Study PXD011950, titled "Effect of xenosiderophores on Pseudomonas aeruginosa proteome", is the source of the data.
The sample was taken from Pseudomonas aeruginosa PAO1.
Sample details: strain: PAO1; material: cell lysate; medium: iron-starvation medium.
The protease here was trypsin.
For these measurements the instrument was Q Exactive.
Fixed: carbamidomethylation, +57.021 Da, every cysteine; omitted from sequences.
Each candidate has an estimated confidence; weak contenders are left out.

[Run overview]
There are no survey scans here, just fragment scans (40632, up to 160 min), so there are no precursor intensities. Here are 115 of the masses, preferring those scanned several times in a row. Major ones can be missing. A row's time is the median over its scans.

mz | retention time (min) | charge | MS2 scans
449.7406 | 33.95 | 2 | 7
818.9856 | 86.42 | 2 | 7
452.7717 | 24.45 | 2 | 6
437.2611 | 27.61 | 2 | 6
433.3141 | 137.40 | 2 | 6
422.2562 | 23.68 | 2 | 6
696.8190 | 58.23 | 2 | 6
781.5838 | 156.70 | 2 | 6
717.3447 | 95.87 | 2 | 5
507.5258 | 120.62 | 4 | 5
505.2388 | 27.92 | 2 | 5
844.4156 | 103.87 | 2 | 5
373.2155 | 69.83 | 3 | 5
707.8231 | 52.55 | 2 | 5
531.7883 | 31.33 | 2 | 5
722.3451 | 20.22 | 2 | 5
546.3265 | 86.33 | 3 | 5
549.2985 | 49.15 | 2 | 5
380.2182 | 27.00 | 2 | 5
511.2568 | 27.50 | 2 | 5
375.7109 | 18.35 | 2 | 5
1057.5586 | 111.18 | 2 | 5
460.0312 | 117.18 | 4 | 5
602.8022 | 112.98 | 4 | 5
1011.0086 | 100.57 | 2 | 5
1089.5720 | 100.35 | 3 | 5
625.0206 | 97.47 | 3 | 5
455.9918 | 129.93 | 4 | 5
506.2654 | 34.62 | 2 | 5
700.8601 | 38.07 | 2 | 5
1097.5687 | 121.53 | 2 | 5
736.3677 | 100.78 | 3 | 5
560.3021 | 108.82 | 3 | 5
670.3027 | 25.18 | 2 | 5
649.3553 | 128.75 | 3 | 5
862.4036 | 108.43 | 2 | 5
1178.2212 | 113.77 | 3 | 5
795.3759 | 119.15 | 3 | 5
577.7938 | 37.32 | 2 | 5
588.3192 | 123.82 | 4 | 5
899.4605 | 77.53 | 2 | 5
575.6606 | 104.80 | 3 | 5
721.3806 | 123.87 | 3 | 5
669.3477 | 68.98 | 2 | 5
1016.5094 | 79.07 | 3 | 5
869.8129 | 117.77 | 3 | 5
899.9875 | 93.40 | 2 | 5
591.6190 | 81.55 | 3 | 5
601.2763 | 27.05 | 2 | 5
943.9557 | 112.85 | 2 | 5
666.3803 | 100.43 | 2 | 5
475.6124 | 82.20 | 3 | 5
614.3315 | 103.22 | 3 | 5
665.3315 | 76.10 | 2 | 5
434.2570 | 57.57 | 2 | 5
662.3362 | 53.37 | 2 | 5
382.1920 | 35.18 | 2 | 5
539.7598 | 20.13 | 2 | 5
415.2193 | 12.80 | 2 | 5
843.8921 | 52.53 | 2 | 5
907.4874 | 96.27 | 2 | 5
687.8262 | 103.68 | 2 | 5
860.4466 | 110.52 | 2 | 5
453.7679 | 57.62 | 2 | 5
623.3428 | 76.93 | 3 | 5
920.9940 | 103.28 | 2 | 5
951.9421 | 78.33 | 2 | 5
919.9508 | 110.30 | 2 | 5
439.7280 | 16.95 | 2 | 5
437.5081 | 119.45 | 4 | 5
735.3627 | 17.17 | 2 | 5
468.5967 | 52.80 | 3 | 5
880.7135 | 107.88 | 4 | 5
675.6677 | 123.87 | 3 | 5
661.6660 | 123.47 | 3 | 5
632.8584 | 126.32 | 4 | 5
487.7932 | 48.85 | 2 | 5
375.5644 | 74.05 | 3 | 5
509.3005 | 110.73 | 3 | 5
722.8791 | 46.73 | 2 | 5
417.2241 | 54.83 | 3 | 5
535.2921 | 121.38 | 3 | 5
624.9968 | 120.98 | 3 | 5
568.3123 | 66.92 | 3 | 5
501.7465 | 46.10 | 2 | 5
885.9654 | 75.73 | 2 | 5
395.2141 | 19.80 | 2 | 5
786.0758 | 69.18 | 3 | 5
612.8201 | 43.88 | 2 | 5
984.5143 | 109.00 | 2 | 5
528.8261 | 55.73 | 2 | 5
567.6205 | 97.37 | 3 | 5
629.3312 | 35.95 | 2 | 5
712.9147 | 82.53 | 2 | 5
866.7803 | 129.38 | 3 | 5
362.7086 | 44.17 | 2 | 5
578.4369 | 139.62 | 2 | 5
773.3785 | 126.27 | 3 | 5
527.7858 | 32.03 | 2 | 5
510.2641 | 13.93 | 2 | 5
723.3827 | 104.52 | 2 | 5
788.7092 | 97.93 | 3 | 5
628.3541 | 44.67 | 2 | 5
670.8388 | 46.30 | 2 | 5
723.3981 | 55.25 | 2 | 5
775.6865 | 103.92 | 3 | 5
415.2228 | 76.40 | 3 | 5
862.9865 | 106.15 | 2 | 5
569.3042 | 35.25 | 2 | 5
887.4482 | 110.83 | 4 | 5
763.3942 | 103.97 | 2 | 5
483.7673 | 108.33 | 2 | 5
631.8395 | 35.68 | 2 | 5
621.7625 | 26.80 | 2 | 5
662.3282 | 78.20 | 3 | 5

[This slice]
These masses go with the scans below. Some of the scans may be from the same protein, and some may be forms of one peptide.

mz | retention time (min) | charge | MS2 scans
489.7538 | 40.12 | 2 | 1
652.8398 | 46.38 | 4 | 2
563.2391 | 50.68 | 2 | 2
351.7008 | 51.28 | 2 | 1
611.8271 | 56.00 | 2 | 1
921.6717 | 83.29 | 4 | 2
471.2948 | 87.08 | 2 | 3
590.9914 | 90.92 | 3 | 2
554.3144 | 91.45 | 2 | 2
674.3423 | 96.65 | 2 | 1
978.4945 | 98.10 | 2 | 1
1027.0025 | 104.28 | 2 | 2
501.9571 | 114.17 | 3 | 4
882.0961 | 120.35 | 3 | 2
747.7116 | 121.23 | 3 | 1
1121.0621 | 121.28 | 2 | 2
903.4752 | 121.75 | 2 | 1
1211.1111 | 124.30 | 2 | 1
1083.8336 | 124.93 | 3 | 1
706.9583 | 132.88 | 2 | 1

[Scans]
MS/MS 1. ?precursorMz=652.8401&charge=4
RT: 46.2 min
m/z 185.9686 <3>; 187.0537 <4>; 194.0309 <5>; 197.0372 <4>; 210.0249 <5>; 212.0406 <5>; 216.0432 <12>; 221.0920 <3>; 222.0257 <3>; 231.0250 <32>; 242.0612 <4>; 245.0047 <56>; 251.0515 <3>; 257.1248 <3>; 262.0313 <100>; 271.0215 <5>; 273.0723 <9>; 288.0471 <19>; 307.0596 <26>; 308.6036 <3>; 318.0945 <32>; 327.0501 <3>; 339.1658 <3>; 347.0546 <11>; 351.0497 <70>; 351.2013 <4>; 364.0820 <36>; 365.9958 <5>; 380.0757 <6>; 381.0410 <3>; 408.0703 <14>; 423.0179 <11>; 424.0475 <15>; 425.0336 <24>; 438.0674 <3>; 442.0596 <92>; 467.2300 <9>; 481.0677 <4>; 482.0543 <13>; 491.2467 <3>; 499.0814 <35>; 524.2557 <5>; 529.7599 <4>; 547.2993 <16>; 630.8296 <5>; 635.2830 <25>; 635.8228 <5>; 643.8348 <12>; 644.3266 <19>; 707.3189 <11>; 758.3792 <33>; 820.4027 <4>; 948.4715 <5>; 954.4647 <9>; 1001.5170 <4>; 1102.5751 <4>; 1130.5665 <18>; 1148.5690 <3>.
Peptide call: no peptide assigned

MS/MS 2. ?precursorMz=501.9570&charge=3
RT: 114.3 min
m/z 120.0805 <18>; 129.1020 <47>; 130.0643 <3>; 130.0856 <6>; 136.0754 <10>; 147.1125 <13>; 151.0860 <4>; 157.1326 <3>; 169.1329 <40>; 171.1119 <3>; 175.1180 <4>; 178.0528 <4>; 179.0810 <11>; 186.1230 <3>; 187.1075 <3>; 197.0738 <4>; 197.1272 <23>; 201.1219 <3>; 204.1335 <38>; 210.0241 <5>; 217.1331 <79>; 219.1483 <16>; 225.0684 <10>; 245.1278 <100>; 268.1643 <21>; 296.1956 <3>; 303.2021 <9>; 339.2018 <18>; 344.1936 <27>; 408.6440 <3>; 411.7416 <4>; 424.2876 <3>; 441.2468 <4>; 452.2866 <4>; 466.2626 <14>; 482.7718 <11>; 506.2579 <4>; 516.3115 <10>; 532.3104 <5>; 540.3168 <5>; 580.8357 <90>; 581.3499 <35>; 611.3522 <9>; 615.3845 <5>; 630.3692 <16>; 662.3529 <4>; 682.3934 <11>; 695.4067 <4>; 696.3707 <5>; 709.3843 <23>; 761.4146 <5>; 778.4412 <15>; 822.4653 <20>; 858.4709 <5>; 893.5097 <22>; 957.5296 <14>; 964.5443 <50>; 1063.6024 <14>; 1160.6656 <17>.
Peptide call: PFVPVAALKDYVGK (confidence 99%)
Matched peaks: immonium F at 120.08 | y1-H2O at 129.10 | y1-NH3 at 130.09 | immonium Y at 136.08 | y1 at 147.11 | int VP-CO at 169.13 | int VA at 171.11 | y2-H2O at 186.12 | y2-NH3 at 187.11 | int VP at 197.13 | y2 at 204.13 | a2 at 217.13 | b2 at 245.13 | int PVA at 268.16 | int VPV at 296.20 | y3 at 303.20 | int PVAA at 339.20 | b3 at 344.19 | y7++ at 411.74 | b4 at 441.25 | int PVAAL at 452.29 | y4 at 466.26 | y9++ at 482.77 | int KDYV at 506.26 | y10++ at 532.31 | b5 at 540.32 | y11++ at 580.84 | b6 at 611.35 | y12++ at 630.37 | b7 at 682.39 | y6 at 709.38 | y7 at 822.47 | y8 at 893.51 | y9 at 964.54 | y10 at 1063.60 | y11 at 1160.67

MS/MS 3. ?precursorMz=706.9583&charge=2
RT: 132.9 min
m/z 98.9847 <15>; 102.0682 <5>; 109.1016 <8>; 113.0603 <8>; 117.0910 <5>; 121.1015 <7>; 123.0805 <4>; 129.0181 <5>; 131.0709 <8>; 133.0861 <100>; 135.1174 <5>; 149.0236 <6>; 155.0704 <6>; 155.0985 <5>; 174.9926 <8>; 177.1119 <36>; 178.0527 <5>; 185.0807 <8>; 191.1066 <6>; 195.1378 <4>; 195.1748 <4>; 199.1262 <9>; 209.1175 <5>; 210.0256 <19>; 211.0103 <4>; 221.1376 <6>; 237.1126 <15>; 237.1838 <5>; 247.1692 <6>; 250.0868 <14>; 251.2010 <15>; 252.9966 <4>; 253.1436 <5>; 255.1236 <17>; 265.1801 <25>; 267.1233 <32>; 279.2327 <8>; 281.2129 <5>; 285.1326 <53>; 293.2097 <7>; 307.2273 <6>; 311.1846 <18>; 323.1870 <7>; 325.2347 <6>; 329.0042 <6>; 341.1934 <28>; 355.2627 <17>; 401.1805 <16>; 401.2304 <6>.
Peptide call: not identified

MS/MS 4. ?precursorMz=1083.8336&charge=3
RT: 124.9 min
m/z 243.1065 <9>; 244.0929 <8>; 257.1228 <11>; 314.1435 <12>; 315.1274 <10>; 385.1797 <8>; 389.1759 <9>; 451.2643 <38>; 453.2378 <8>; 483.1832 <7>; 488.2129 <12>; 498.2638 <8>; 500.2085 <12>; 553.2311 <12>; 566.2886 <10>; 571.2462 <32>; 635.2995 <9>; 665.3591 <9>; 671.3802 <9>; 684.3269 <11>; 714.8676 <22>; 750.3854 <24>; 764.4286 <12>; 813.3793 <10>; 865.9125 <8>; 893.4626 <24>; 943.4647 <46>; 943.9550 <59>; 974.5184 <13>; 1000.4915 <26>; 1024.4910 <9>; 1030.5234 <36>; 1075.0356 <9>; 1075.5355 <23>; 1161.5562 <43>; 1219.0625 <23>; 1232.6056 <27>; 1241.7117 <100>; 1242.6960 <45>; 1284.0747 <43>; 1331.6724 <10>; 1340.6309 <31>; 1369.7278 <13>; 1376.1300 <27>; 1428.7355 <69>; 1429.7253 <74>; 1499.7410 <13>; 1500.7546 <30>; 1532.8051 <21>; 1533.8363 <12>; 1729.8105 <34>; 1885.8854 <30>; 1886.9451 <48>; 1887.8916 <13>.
Peptide call: ADAGGQALEDCYIGVDDAPVAMHEVVDYLR (confidence 99%)
Matched peaks: int GGQ at 243.11 | int DAG at 244.09 | int GQA at 257.12 | int AGGQ at 314.14 | b4 at 315.13 | y3 at 451.26 | b6-NH3 at 483.18 | b6 at 500.21 | b7-H2O at 553.23 | y4 at 566.29 | b7 at 571.25 | y5 at 665.36 | b8 at 684.33 | y12++ at 714.87 | y13++ at 750.39 | y6 at 764.43 | b9 at 813.38 | y7 at 893.46 | y17++ at 943.46 | y8 at 1030.52 | y9 at 1161.56 | y21++ at 1219.06 | y10 at 1232.61 | b25-H2O++ at 1284.07 | y11 at 1331.67 | y12 at 1428.74 | y13 at 1499.74 | y15 at 1729.81 | y17 at 1885.89

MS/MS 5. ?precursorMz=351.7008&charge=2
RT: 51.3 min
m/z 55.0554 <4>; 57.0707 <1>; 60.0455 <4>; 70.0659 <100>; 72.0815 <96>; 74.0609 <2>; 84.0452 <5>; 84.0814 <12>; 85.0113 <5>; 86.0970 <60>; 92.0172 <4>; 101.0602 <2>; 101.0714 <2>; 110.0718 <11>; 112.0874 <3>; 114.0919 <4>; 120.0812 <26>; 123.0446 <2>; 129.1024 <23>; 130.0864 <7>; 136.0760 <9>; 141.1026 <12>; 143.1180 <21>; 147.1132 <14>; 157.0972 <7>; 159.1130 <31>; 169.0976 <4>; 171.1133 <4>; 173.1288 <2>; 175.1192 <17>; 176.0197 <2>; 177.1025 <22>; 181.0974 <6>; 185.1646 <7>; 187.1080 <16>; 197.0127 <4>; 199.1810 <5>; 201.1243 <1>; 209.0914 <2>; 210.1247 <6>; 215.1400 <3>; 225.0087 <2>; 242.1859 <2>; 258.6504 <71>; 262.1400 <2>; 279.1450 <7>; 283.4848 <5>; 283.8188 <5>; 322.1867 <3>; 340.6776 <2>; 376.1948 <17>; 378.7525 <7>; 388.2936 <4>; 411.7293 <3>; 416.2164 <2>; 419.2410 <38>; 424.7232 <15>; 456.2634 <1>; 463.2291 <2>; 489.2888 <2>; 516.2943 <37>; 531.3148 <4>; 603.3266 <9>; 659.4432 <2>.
Peptide call: no peptide assigned

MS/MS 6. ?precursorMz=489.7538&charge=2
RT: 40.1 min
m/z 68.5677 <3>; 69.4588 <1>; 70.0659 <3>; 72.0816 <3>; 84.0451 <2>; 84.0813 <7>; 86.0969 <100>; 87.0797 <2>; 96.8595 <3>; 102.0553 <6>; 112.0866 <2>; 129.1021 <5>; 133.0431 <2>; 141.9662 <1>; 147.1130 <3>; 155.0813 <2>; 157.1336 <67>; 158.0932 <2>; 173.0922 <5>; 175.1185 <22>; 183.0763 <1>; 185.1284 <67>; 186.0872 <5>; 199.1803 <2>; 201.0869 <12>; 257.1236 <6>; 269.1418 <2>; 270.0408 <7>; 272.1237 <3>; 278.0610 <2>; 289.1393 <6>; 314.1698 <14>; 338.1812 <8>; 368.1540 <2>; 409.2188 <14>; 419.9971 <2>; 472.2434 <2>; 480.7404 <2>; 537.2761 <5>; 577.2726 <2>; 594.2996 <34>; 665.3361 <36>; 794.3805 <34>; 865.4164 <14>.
Peptide call: LAEAGQAYR (confidence 99%)
Matched peaks: immonium E-H2O at 84.05 | immonium L/I at 86.10 | immonium E at 102.06 | immonium R-NH3 at 112.09 | a2 at 157.13 | y1-NH3 at 158.09 | int AE-CO at 173.09 | y1 at 175.12 | int AE-H2O at 183.08 | b2 at 185.13 | int GQ at 186.09 | int AE at 201.09 | int AGQ at 257.12 | y4++ at 269.14 | int AEA at 272.12 | y5-NH3++ at 289.14 | b3 at 314.17 | y2 at 338.18 | y3 at 409.22 | y4 at 537.28 | y5-NH3 at 577.27 | y5 at 594.30 | y6 at 665.34 | y7 at 794.38 | y8 at 865.42

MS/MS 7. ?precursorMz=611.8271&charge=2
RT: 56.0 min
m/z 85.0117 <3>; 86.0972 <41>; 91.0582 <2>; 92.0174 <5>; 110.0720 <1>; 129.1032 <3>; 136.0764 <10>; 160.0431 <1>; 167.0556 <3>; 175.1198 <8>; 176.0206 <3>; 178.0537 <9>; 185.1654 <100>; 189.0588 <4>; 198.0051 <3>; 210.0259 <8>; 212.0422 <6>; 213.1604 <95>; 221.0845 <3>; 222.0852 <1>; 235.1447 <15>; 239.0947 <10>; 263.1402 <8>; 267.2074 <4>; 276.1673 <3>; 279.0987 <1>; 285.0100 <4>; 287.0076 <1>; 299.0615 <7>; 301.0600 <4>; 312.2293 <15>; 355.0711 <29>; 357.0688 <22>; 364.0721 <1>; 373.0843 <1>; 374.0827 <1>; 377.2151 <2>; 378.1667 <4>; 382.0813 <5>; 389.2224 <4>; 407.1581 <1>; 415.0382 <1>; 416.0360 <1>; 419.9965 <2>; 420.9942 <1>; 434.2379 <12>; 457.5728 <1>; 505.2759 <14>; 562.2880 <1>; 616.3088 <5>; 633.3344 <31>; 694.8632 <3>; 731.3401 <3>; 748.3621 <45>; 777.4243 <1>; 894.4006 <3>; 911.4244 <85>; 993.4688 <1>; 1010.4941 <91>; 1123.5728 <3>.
Peptide call: VIVYDQAGTTR (confidence 99%)
Matched peaks: immonium L/I at 86.10 | immonium Y at 136.08 | y1 at 175.12 | a2 at 185.17 | b2 at 213.16 | int VY-CO at 235.14 | int VY at 263.14 | y2 at 276.17 | int YD at 279.10 | b3 at 312.23 | y3 at 377.22 | int VYD at 378.17 | int YDQ at 407.16 | y4 at 434.24 | y5 at 505.28 | y10++ at 562.29 | y6-NH3 at 616.31 | y6 at 633.33 | y7-NH3 at 731.34 | y7 at 748.36 | y8-NH3 at 894.40 | y8 at 911.42 | y9-NH3 at 993.47 | y9 at 1010.49 | y10 at 1123.57

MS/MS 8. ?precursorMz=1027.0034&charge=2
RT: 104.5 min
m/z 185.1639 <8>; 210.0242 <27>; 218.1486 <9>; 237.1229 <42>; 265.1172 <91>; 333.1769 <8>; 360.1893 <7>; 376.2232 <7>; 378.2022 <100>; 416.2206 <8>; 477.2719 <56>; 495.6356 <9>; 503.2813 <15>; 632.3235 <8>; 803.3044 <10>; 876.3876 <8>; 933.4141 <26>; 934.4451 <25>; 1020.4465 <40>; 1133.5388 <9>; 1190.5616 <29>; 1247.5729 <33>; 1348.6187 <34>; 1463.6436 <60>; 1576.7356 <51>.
Peptide call: TYIVIDTGGISGDEEGIDAK (confidence 99%)
Matched peaks: y2 at 218.15 | a2 at 237.12 | b2 at 265.12 | y3 at 333.18 | b3-H2O at 360.19 | int YIV at 376.22 | b3 at 378.20 | b4 at 477.27 | y5 at 503.28 | y6 at 632.32 | y8 at 876.39 | y9 at 933.41 | y10 at 1020.45 | y11 at 1133.54 | y12 at 1190.56 | y13 at 1247.57 | y14 at 1348.62 | y15 at 1463.64 | y16 at 1576.74

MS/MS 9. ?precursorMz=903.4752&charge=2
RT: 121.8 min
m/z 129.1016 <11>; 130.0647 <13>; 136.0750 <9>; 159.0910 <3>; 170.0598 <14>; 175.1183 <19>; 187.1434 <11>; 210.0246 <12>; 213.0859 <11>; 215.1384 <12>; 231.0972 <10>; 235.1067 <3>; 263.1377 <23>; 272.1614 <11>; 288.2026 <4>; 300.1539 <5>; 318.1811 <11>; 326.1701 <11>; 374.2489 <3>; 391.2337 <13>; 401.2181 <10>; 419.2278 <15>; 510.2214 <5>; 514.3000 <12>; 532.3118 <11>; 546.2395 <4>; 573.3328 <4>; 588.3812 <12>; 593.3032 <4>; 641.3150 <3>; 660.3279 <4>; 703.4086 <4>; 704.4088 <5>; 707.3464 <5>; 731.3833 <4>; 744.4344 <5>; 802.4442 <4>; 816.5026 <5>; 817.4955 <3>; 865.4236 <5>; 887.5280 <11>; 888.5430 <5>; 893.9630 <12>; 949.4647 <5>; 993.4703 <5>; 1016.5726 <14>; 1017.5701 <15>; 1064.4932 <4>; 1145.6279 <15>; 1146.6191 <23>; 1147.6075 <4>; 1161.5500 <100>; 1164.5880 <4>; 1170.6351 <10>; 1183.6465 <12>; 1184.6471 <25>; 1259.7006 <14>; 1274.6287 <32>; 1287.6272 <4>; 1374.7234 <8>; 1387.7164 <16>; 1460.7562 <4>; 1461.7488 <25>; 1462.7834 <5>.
Peptide call: TLGFILPDLENPSYAR (confidence 99%)
Matched peaks: immonium Y at 136.08 | y1 at 175.12 | a2 at 187.14 | b2 at 215.14 | b3 at 272.16 | int LGF at 318.18 | int LPD at 326.17 | a4 at 391.23 | b4-H2O at 401.22 | b4 at 419.23 | b5-H2O at 514.30 | b5 at 532.31 | y5 at 593.30 | y6 at 707.35 | y8 at 949.46 | y9 at 1064.49 | y10 at 1161.55 | y11 at 1274.63 | y12 at 1387.72
Looks chimeric with: ETISDLEEALDTLKAR/2 at m/z 902.48, with b2 at 231.10 | y3 at 374.25 | b5 at 546.24 | y5 at 588.38 | y6 at 703.41 | y8 at 887.53 | y9 at 1016.57 | y13 at 1460.76

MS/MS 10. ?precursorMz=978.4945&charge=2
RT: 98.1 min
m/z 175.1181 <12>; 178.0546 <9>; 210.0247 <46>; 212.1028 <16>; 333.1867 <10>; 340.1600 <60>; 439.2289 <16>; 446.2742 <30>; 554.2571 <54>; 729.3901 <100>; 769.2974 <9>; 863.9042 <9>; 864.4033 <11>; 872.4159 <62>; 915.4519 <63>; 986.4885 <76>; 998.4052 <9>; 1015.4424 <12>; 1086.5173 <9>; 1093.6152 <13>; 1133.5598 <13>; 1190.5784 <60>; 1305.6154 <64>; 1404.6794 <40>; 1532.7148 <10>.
Peptide call: VLPNQVDGFAGEPADLSAR (confidence 99%)
Matched peaks: y1 at 175.12 | int PN at 212.10 | y3 at 333.19 | int PNQ at 340.16 | int PNQV at 439.23 | y4 at 446.27 | int PNQVD at 554.26 | y7 at 729.39 | y17-NH3++ at 863.90 | y17-NH3++ 13C at 864.40 | y17++ at 872.42 | y9 at 915.45 | y10 at 986.49 | y11 at 1133.56 | y12 at 1190.58 | y13 at 1305.62 | y14 at 1404.68 | y15 at 1532.71

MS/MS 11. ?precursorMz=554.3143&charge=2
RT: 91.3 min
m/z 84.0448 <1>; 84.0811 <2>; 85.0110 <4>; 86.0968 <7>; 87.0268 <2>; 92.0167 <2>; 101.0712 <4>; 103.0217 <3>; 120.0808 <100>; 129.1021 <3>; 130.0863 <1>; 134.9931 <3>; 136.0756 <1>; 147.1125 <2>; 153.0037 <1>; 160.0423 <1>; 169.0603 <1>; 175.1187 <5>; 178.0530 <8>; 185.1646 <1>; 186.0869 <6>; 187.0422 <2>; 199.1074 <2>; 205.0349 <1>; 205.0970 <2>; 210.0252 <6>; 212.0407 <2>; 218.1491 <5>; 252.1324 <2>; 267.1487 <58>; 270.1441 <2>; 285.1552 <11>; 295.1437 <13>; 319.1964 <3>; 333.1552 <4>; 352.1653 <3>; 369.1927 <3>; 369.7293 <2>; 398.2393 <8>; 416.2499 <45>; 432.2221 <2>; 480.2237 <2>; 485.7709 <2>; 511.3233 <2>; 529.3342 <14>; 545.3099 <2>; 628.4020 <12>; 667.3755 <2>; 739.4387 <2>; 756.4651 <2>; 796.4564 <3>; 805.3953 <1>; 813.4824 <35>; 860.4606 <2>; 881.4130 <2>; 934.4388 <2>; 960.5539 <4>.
Peptide call: FFGQVLPTAK (confidence 99%)
Matched peaks: immonium Q-NH3 at 84.04 | immonium K-NH3 at 84.08 | immonium L/I at 86.10 | immonium Q at 101.07 | immonium F at 120.08 | y1-H2O at 129.10 | y1-NH3 at 130.09 | y1 at 147.11 | int GQ at 186.09 | int PT at 199.11 | int FG at 205.10 | y2 at 218.15 | int PTA-H2O at 252.13 | a2 at 267.15 | int PTA at 270.14 | int GQV at 285.16 | b2 at 295.14 | y3 at 319.20 | int FGQ at 333.16 | b3 at 352.17 | y7-H2O++ at 369.73 | y4-H2O at 398.24 | y4 at 416.25 | int FGQV at 432.22 | b4 at 480.22 | y5-H2O at 511.32 | y5 at 529.33 | p-H2O++ at 545.31 | y6 at 628.40 | y7-NH3 at 739.44 | y7 at 756.47 | y8-NH3 at 796.46 | y8 at 813.48 | y9 at 960.55

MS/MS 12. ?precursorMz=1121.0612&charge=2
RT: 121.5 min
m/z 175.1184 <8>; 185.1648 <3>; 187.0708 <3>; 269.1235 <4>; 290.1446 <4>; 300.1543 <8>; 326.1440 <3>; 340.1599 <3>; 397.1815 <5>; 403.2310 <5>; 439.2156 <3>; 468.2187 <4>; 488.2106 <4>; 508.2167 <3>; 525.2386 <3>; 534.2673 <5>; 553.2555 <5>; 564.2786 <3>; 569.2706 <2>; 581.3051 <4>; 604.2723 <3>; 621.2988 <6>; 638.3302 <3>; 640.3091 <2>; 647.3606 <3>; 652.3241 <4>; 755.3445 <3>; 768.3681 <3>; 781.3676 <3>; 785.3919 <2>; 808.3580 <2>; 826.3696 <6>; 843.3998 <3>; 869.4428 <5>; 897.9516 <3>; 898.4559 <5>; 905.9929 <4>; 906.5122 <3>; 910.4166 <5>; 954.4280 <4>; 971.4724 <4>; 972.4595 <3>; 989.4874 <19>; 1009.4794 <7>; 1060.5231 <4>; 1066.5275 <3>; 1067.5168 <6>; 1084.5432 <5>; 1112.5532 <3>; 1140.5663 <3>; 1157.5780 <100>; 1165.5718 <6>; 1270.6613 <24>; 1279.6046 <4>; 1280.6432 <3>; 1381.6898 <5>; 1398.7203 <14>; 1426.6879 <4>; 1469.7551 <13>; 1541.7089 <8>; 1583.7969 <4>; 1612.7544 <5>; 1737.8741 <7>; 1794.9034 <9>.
Peptide call: GELFGPGNAQLPAPNMLMIDR (confidence 99%)
Matched peaks: y1 at 175.12 | b2 at 187.07 | int PGN at 269.12 | y2 at 290.14 | b3 at 300.15 | int GPGN at 326.14 | int PGNA at 340.16 | y3 at 403.23 | int PGNAQ at 468.22 | y4 at 534.27 | int PGNAQL at 581.31 | b7-H2O at 640.31 | y5 at 647.36 | b9-NH3 at 826.37 | b9 at 843.40 | y16++ at 869.44 | y17++ at 897.95 | y17++ 13C at 898.46 | b10-NH3 at 954.43 | y8-NH3 at 972.46 | y8 at 989.49 | y9 at 1060.52 | b11-H2O at 1066.53 | b11-NH3 at 1067.52 | b11 at 1084.54 | p-NH3++ at 1112.55 | y10 at 1157.58 | y11 at 1270.66 | y12-NH3 at 1381.69 | y12 at 1398.72 | y13 at 1469.76 | y14 at 1583.80 | y16 at 1737.87 | y17 at 1794.90

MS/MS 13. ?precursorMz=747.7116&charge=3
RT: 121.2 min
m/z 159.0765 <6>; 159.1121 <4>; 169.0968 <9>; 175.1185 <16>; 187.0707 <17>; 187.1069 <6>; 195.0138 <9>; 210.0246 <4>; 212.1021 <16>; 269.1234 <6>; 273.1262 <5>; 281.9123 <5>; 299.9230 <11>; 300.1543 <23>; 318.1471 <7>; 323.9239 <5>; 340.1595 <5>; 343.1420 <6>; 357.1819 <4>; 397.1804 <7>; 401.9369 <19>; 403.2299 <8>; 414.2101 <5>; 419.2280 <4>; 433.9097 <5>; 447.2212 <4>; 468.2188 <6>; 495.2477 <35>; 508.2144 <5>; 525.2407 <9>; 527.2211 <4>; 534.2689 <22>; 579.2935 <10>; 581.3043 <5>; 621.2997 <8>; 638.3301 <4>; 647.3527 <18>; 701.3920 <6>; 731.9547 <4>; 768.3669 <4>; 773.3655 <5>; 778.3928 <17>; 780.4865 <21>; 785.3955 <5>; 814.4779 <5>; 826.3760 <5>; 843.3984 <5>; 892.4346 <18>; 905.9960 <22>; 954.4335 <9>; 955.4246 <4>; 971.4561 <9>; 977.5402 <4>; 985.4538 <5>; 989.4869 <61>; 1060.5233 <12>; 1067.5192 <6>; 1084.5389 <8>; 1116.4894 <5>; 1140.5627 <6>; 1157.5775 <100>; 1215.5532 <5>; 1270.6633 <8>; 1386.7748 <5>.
Same neutral mass as scan 12, at another charge and at about the same time. The peaks in common include that scan's y1, y3, y4, y5, y8, y9, y10 and y11.
Peptide call: GELFGPGNAQLPAPNMLMIDR (confidence 99%)
Matched peaks: a2 at 159.08 | int PA at 169.10 | y1 at 175.12 | b2 at 187.07 | int PN at 212.10 | int PGN at 269.12 | b3 at 300.15 | int PGNA at 340.16 | int PNM at 343.14 | y3 at 403.23 | a4 at 419.23 | b4 at 447.22 | int PGNAQ at 468.22 | y8++ at 495.25 | y4 at 534.27 | y10++ at 579.29 | int PGNAQL at 581.30 | y5 at 647.35 | y6 at 778.39 | b9-NH3 at 826.38 | b9 at 843.40 | y7 at 892.43 | b10-NH3 at 954.43 | b10 at 971.46 | y8 at 989.49 | y9 at 1060.52 | b11-NH3 at 1067.52 | b11 at 1084.54 | y10 at 1157.58 | y11 at 1270.66

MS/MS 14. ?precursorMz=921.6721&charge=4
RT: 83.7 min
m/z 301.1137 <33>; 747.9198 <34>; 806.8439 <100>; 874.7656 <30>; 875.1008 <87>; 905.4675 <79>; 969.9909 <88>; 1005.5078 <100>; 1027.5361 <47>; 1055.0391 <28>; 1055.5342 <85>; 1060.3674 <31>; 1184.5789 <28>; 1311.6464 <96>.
Peptide call: DNAEEEGEGEPASEEVAEGEEPTRIPGPSEKDGIK at M+2 (confidence 60%)
Matched peaks: b3 at 301.11 | y14++ at 747.92 | y25+++ at 874.77 | y25+++ 13C at 875.10 | y17++ at 905.47 | y18++ at 969.99 | y19++ at 1005.51 | y10 at 1027.54 | y20++ at 1055.04 | y20++ 13C at 1055.53 | b10 at 1060.37 | y25++ at 1311.65

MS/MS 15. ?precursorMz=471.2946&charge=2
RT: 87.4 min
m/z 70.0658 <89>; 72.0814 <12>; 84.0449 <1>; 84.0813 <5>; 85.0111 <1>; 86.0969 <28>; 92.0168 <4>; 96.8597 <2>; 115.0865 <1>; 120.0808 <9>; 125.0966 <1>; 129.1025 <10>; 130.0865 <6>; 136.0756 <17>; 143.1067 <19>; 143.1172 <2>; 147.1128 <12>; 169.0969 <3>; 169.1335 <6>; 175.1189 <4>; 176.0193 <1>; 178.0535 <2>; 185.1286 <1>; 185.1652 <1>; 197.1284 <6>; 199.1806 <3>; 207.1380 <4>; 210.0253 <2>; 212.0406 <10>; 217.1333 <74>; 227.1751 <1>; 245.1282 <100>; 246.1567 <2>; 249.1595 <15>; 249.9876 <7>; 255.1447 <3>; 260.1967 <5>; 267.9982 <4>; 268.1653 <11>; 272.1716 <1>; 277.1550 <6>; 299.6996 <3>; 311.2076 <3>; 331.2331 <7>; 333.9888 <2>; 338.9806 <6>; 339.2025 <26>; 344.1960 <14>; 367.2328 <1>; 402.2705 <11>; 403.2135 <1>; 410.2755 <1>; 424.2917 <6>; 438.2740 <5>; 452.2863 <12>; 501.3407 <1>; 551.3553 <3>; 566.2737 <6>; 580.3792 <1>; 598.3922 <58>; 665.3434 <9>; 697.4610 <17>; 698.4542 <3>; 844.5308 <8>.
Compared with scan 2, this peptide measures about 562.27 Da lighter. Shared peaks include that scan's b2, b3 and y1. Moved by the same mass: scan 2's y7 to 260.20 (y2 here), y8 to 331.23 (y3 here), y9 to 402.27 (y4 here), y10 to 501.34 (y5 here), y11 to 598.39 (y6 here).
Peptide call: PFVPVAALK (confidence 99%)
Matched peaks: immonium P at 70.07 | immonium V at 72.08 | immonium K-NH3 at 84.08 | immonium L/I at 86.10 | immonium F at 120.08 | y1-H2O at 129.10 | y1-NH3 at 130.09 | y1 at 147.11 | int VP-CO at 169.13 | int AL at 185.13 | int VP at 197.13 | a2 at 217.13 | b2 at 245.13 | y2 at 260.20 | int PVA at 268.17 | y6++ at 299.70 | y3 at 331.23 | int PVAA at 339.20 | b3 at 344.20 | int VPVA at 367.23 | y4 at 402.27 | int PVAAL at 452.29 | y5 at 501.34 | y6 at 598.39 | y7 at 697.46 | y8 at 844.53

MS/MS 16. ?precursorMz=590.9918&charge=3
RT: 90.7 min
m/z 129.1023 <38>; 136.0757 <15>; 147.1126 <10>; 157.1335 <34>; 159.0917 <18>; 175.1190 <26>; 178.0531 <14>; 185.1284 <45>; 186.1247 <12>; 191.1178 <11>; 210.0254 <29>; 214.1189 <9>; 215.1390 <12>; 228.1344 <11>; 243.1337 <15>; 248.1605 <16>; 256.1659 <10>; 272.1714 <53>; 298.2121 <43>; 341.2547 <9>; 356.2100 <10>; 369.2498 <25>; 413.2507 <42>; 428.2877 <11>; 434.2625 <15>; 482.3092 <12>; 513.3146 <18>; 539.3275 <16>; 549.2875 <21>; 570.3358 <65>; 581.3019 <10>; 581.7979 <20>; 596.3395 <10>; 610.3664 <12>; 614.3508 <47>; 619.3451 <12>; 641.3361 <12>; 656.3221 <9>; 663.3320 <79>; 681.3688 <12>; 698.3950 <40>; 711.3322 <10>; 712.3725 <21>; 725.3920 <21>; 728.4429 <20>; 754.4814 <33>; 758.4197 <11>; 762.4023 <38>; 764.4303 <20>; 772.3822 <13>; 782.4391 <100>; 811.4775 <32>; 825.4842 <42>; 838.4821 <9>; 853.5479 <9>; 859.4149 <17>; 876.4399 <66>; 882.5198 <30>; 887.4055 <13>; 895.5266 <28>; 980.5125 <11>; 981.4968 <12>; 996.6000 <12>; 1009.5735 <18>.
Peptide call: unassigned
A peptide near this m/z would explain some peaks: ALLALQGPAAVR/2 at m/z 590.36, with y1 at 175.12 | b2 at 185.13 | b3 at 298.21 | b4 at 369.25 | y5 at 513.31 | y6 at 570.34 | y7 at 698.40 | y8 at 811.48 | y9 at 882.52

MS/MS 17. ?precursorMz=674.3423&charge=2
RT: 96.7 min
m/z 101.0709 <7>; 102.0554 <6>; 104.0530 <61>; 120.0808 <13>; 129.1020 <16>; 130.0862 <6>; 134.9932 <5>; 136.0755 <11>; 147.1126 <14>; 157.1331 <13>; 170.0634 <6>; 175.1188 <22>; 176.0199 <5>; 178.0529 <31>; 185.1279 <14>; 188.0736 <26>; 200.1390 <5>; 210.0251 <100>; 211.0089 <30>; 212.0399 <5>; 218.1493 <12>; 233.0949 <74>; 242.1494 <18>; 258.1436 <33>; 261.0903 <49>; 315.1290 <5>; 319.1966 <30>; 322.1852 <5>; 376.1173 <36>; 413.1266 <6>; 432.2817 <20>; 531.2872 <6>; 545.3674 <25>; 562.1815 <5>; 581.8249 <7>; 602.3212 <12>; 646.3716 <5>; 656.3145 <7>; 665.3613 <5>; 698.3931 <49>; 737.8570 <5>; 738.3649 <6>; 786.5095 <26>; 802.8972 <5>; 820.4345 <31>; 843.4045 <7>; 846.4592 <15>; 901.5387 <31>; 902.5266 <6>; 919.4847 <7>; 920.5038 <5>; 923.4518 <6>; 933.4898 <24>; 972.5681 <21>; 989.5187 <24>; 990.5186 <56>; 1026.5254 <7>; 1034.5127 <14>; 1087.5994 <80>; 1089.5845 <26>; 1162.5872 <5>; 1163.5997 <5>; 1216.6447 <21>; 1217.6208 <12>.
Peptide call: MEDADLQLLTAK (confidence 99%)
Matched peaks: immonium Q at 101.07 | immonium E at 102.06 | immonium M at 104.05 | y1-H2O at 129.10 | y1-NH3 at 130.09 | y1 at 147.11 | y2-H2O at 200.14 | y2 at 218.15 | a2 at 233.09 | int LQ at 242.15 | b2 at 261.09 | y3 at 319.20 | b3 at 376.12 | y4 at 432.28 | y5 at 545.37 | b5 at 562.18 | y7 at 786.51 | y8 at 901.54 | y9 at 972.57 | y10 at 1087.60 | y11 at 1216.64

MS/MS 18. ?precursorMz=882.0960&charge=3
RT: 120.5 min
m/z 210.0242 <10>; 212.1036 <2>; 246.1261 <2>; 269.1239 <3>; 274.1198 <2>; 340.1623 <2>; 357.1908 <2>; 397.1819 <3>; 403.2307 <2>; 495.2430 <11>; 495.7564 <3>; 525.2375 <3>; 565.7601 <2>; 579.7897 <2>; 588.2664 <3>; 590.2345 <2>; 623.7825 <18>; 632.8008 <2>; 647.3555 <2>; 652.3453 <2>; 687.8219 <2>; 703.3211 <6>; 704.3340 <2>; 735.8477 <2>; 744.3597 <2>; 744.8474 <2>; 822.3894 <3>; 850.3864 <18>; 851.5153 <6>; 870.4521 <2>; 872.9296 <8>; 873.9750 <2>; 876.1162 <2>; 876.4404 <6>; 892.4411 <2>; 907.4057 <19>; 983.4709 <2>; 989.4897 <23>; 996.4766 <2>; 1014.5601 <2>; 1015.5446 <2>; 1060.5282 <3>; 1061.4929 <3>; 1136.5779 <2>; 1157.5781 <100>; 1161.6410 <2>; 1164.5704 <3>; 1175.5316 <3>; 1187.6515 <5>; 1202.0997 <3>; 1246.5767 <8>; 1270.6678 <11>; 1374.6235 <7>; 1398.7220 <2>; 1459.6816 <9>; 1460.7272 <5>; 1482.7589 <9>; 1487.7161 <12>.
Compared with scan 13, the neutral mass is about 403.15 Da heavier. Shared peaks include that scan's y3, y5, y7, y8, y8++, y9, y10 and y11. Moved by the same mass: scan 13's b2 to 590.23 (b5 here), b3 to 703.32 (b6 here), b4 to 850.39 (b7 here), b9 to 1246.58 (b12 here), b10 to 1374.62 (b13 here).
Peptide call: CSRGELFGPGNAQLPAPNMLMIDR (confidence 99%)
Matched peaks: int PN at 212.10 | int PGN at 269.12 | int PGNA at 340.16 | y3 at 403.23 | y8++ at 495.24 | b11++ at 588.27 | b5 at 590.23 | b12++ at 623.78 | y5 at 647.36 | b13++ at 687.82 | b6 at 703.32 | b14-NH3++ at 735.85 | b14++ at 744.36 | a7 at 822.39 | b7 at 850.39 | y7 at 892.44 | b8 at 907.41 | y8 at 989.49 | y9 at 1060.53 | b10 at 1061.49 | y10 at 1157.58 | b11 at 1175.53 | b12 at 1246.58 | y11 at 1270.67 | b13 at 1374.62 | y12 at 1398.72 | b14 at 1487.72

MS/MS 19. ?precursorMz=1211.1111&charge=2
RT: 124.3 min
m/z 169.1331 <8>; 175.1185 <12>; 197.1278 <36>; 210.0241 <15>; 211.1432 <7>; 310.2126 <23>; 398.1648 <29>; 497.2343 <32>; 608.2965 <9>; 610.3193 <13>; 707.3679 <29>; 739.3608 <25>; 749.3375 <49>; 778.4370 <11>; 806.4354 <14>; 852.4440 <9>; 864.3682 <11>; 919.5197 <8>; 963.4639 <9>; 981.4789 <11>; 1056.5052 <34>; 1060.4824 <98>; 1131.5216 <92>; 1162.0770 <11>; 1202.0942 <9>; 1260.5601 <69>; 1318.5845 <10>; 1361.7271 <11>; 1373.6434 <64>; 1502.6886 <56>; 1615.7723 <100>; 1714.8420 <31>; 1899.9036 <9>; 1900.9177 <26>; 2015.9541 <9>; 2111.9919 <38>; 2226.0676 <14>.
Peptide call: VPLPDGQVLELEAPVDEMWQR (confidence 99%)
Matched peaks: a2 at 169.13 | y1 at 175.12 | b2 at 197.13 | int PL at 211.14 | b3 at 310.21 | int PDGQ at 398.16 | int PDGQV at 497.23 | int PDGQVL at 610.32 | b7 at 707.37 | y5 at 749.34 | b8 at 806.44 | y6 at 864.37 | b9 at 919.52 | y18++ at 1056.51 | y8 at 1060.48 | y9 at 1131.52 | p-H2O++ at 1202.09 | y10 at 1260.56 | b13 at 1361.73 | y11 at 1373.64 | y12 at 1502.69 | y13 at 1615.77 | y14 at 1714.84 | y16 at 1899.90 | y18 at 2111.99

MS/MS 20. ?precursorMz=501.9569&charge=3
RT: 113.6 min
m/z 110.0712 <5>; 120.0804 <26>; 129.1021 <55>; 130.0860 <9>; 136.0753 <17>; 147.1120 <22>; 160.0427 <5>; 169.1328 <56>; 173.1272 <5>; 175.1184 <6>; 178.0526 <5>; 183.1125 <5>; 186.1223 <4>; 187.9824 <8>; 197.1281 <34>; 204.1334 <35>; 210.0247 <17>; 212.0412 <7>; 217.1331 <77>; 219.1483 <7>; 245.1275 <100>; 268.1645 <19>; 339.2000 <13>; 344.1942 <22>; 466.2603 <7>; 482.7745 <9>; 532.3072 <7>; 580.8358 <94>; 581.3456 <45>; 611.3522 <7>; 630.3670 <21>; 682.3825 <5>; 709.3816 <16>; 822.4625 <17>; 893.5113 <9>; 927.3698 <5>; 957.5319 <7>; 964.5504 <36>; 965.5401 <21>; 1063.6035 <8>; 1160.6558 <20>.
The same precursor as scan 2. Shared peaks include that scan's y8, y9, y9++, y10, y10++, y11, y11++ and y12++.
Peptide call: PFVPVAALKDYVGK (confidence 99%)
Matched peaks: immonium F at 120.08 | y1-H2O at 129.10 | y1-NH3 at 130.09 | immonium Y at 136.08 | y1 at 147.11 | int VP-CO at 169.13 | y2-H2O at 186.12 | int VP at 197.13 | y2 at 204.13 | a2 at 217.13 | b2 at 245.13 | int PVA at 268.16 | int PVAA at 339.20 | b3 at 344.19 | y4 at 466.26 | y9++ at 482.77 | y10++ at 532.31 | y11++ at 580.84 | b6 at 611.35 | y12++ at 630.37 | b7 at 682.38 | y6 at 709.38 | y7 at 822.46 | y8 at 893.51 | y9 at 964.55 | y10 at 1063.60 | y11 at 1160.66

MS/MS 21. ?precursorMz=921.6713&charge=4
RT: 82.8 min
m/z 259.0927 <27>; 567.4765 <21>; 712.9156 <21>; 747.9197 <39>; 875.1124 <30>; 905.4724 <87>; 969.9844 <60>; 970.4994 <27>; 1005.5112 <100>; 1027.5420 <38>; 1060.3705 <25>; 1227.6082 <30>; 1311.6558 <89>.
Peptide call: DNAEEEGEGEPASEEVAEGEEPTRIPGPSEKDGIK at M+2 (confidence 60%)
Matched peaks: int EE at 259.09 | y14++ at 747.92 | y17++ at 905.47 | y18++ at 969.98 | y19++ at 1005.51 | y10 at 1027.54 | b10 at 1060.37 | y23++ at 1227.61 | y25++ at 1311.66

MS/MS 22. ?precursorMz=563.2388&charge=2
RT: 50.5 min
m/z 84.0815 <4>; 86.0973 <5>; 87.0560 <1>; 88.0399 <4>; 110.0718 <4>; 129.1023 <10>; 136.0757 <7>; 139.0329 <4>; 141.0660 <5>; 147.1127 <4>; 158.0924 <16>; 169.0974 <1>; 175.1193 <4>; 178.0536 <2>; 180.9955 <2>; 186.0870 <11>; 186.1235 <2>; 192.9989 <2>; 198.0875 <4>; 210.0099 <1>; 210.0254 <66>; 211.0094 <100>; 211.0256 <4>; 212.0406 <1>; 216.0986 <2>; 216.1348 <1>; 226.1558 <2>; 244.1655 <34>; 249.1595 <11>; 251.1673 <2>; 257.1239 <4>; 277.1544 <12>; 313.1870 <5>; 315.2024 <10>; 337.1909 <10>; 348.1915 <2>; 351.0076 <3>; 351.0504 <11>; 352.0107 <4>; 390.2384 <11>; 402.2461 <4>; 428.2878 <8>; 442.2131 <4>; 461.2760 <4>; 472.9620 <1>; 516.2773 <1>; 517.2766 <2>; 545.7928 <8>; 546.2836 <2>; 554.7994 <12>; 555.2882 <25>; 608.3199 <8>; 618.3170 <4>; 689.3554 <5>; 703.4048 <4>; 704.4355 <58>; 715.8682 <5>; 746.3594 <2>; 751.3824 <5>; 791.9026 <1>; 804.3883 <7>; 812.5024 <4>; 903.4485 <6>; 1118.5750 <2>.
Peptide call: no peptide assigned

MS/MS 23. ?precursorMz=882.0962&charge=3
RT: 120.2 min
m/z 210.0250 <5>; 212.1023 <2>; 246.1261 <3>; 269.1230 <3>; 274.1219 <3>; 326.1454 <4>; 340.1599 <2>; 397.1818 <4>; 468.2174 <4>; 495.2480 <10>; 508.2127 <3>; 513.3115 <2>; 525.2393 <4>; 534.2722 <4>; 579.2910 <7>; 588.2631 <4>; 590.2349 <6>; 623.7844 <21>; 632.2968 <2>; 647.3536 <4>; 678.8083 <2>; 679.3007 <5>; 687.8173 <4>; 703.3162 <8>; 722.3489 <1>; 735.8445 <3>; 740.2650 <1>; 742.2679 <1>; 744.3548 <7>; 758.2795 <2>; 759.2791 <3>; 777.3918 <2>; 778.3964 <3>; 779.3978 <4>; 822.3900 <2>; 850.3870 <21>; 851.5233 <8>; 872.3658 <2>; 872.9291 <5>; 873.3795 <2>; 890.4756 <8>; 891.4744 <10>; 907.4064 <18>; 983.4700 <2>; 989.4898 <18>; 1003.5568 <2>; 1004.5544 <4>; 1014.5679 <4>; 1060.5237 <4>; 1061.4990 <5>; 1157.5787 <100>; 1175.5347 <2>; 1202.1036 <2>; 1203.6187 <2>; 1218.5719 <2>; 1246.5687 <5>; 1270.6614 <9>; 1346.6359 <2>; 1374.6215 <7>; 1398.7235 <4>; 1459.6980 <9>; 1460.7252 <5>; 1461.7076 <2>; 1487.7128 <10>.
Same precursor as scan 18 and at about the same time. Recurring here: that scan's b14++, y5, y8, y8++, y9, y10, y11 and y12.
Peptide call: CSRGELFGPGNAQLPAPNMLMIDR (confidence 99%)
Matched peaks: int PN at 212.10 | int PGN at 269.12 | int GPGN at 326.15 | int PGNA at 340.16 | int PGNAQ at 468.22 | y8++ at 495.25 | y4 at 534.27 | y10++ at 579.29 | b11++ at 588.26 | b5 at 590.23 | b12++ at 623.78 | y5 at 647.35 | b13-H2O++ at 678.81 | b13-NH3++ at 679.30 | b13++ at 687.82 | b6 at 703.32 | b14-NH3++ at 735.84 | b14++ at 744.35 | y6 at 778.40 | a7 at 822.39 | b7 at 850.39 | b8 at 907.41 | y8 at 989.49 | y9 at 1060.52 | y10 at 1157.58 | b11 at 1175.53 | a12 at 1218.57 | b12 at 1246.57 | y11 at 1270.66 | b13 at 1374.62 | y12 at 1398.72 | b14 at 1487.71

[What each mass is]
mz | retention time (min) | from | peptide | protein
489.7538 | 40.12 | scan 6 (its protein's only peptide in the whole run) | LAEAGQAYR | Xylulose 5-phosphate/Fructose 6-phosphate phosphoketolase N-terminal domain-containing protein (Q9HY13) (rests on one peptide)
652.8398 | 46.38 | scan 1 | unassigned | -
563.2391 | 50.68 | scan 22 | unassigned | -
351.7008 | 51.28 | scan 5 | unassigned | -
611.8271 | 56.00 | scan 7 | VIVYDQAGTTR | der
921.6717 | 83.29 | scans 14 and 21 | DNAEEEGEGEPASEEVAEGEEPTRIPGPSEKDGIK at M+2 (uncertain) | der, if the peptide is right
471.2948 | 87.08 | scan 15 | PFVPVAALK | MaoC-like domain-containing protein (Q9HX12)
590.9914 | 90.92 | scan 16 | unassigned | -
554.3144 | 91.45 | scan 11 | FFGQVLPTAK | fabA
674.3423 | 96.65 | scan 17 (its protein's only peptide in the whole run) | MEDADLQLLTAK | TIGR02449 family protein (Q9HTW4) (rests on one peptide)
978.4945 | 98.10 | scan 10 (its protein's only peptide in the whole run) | VLPNQVDGFAGEPADLSAR | pslI (rests on one peptide)
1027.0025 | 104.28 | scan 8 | TYIVIDTGGISGDEEGIDAK | der
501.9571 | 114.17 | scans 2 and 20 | PFVPVAALKDYVGK | MaoC-like domain-containing protein (Q9HX12)
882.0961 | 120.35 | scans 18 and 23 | CSRGELFGPGNAQLPAPNMLMIDR | fabA
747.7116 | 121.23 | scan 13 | GELFGPGNAQLPAPNMLMIDR | fabA
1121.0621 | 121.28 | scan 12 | GELFGPGNAQLPAPNMLMIDR | fabA
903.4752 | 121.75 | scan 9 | TLGFILPDLENPSYAR | fruR
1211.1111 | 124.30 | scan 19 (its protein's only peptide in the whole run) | VPLPDGQVLELEAPVDEMWQR | rluC (rests on one peptide)
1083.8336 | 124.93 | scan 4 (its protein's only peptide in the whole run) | ADAGGQALEDCYIGVDDAPVAMHEVVDYLR | NAD-dependent epimerase/dehydratase domain-containing protein (Q9HTL5) (rests on one peptide)
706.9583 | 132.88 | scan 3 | unassigned | -

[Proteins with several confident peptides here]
- Scans 2, 15 and 20: 2 peptides of MaoC-like domain-containing protein (PA4015, Q9HX12). These scans cover residues 2-15 of its 151 residues.
- Scans 7 and 8: 2 peptides of GTPase Der (der, Q9HXJ8). These scans cover residues 51-70 and 223-233 of its 493 residues. Scans 14 and 21 may belong here too.
- Scans 11, 12, 13, 18 and 23: 3 peptides of 3-hydroxydecanoyl-[acyl-carrier-protein] dehydratase (fabA, O33877). These scans cover residues 15-38 and 113-122 of its 171 residues.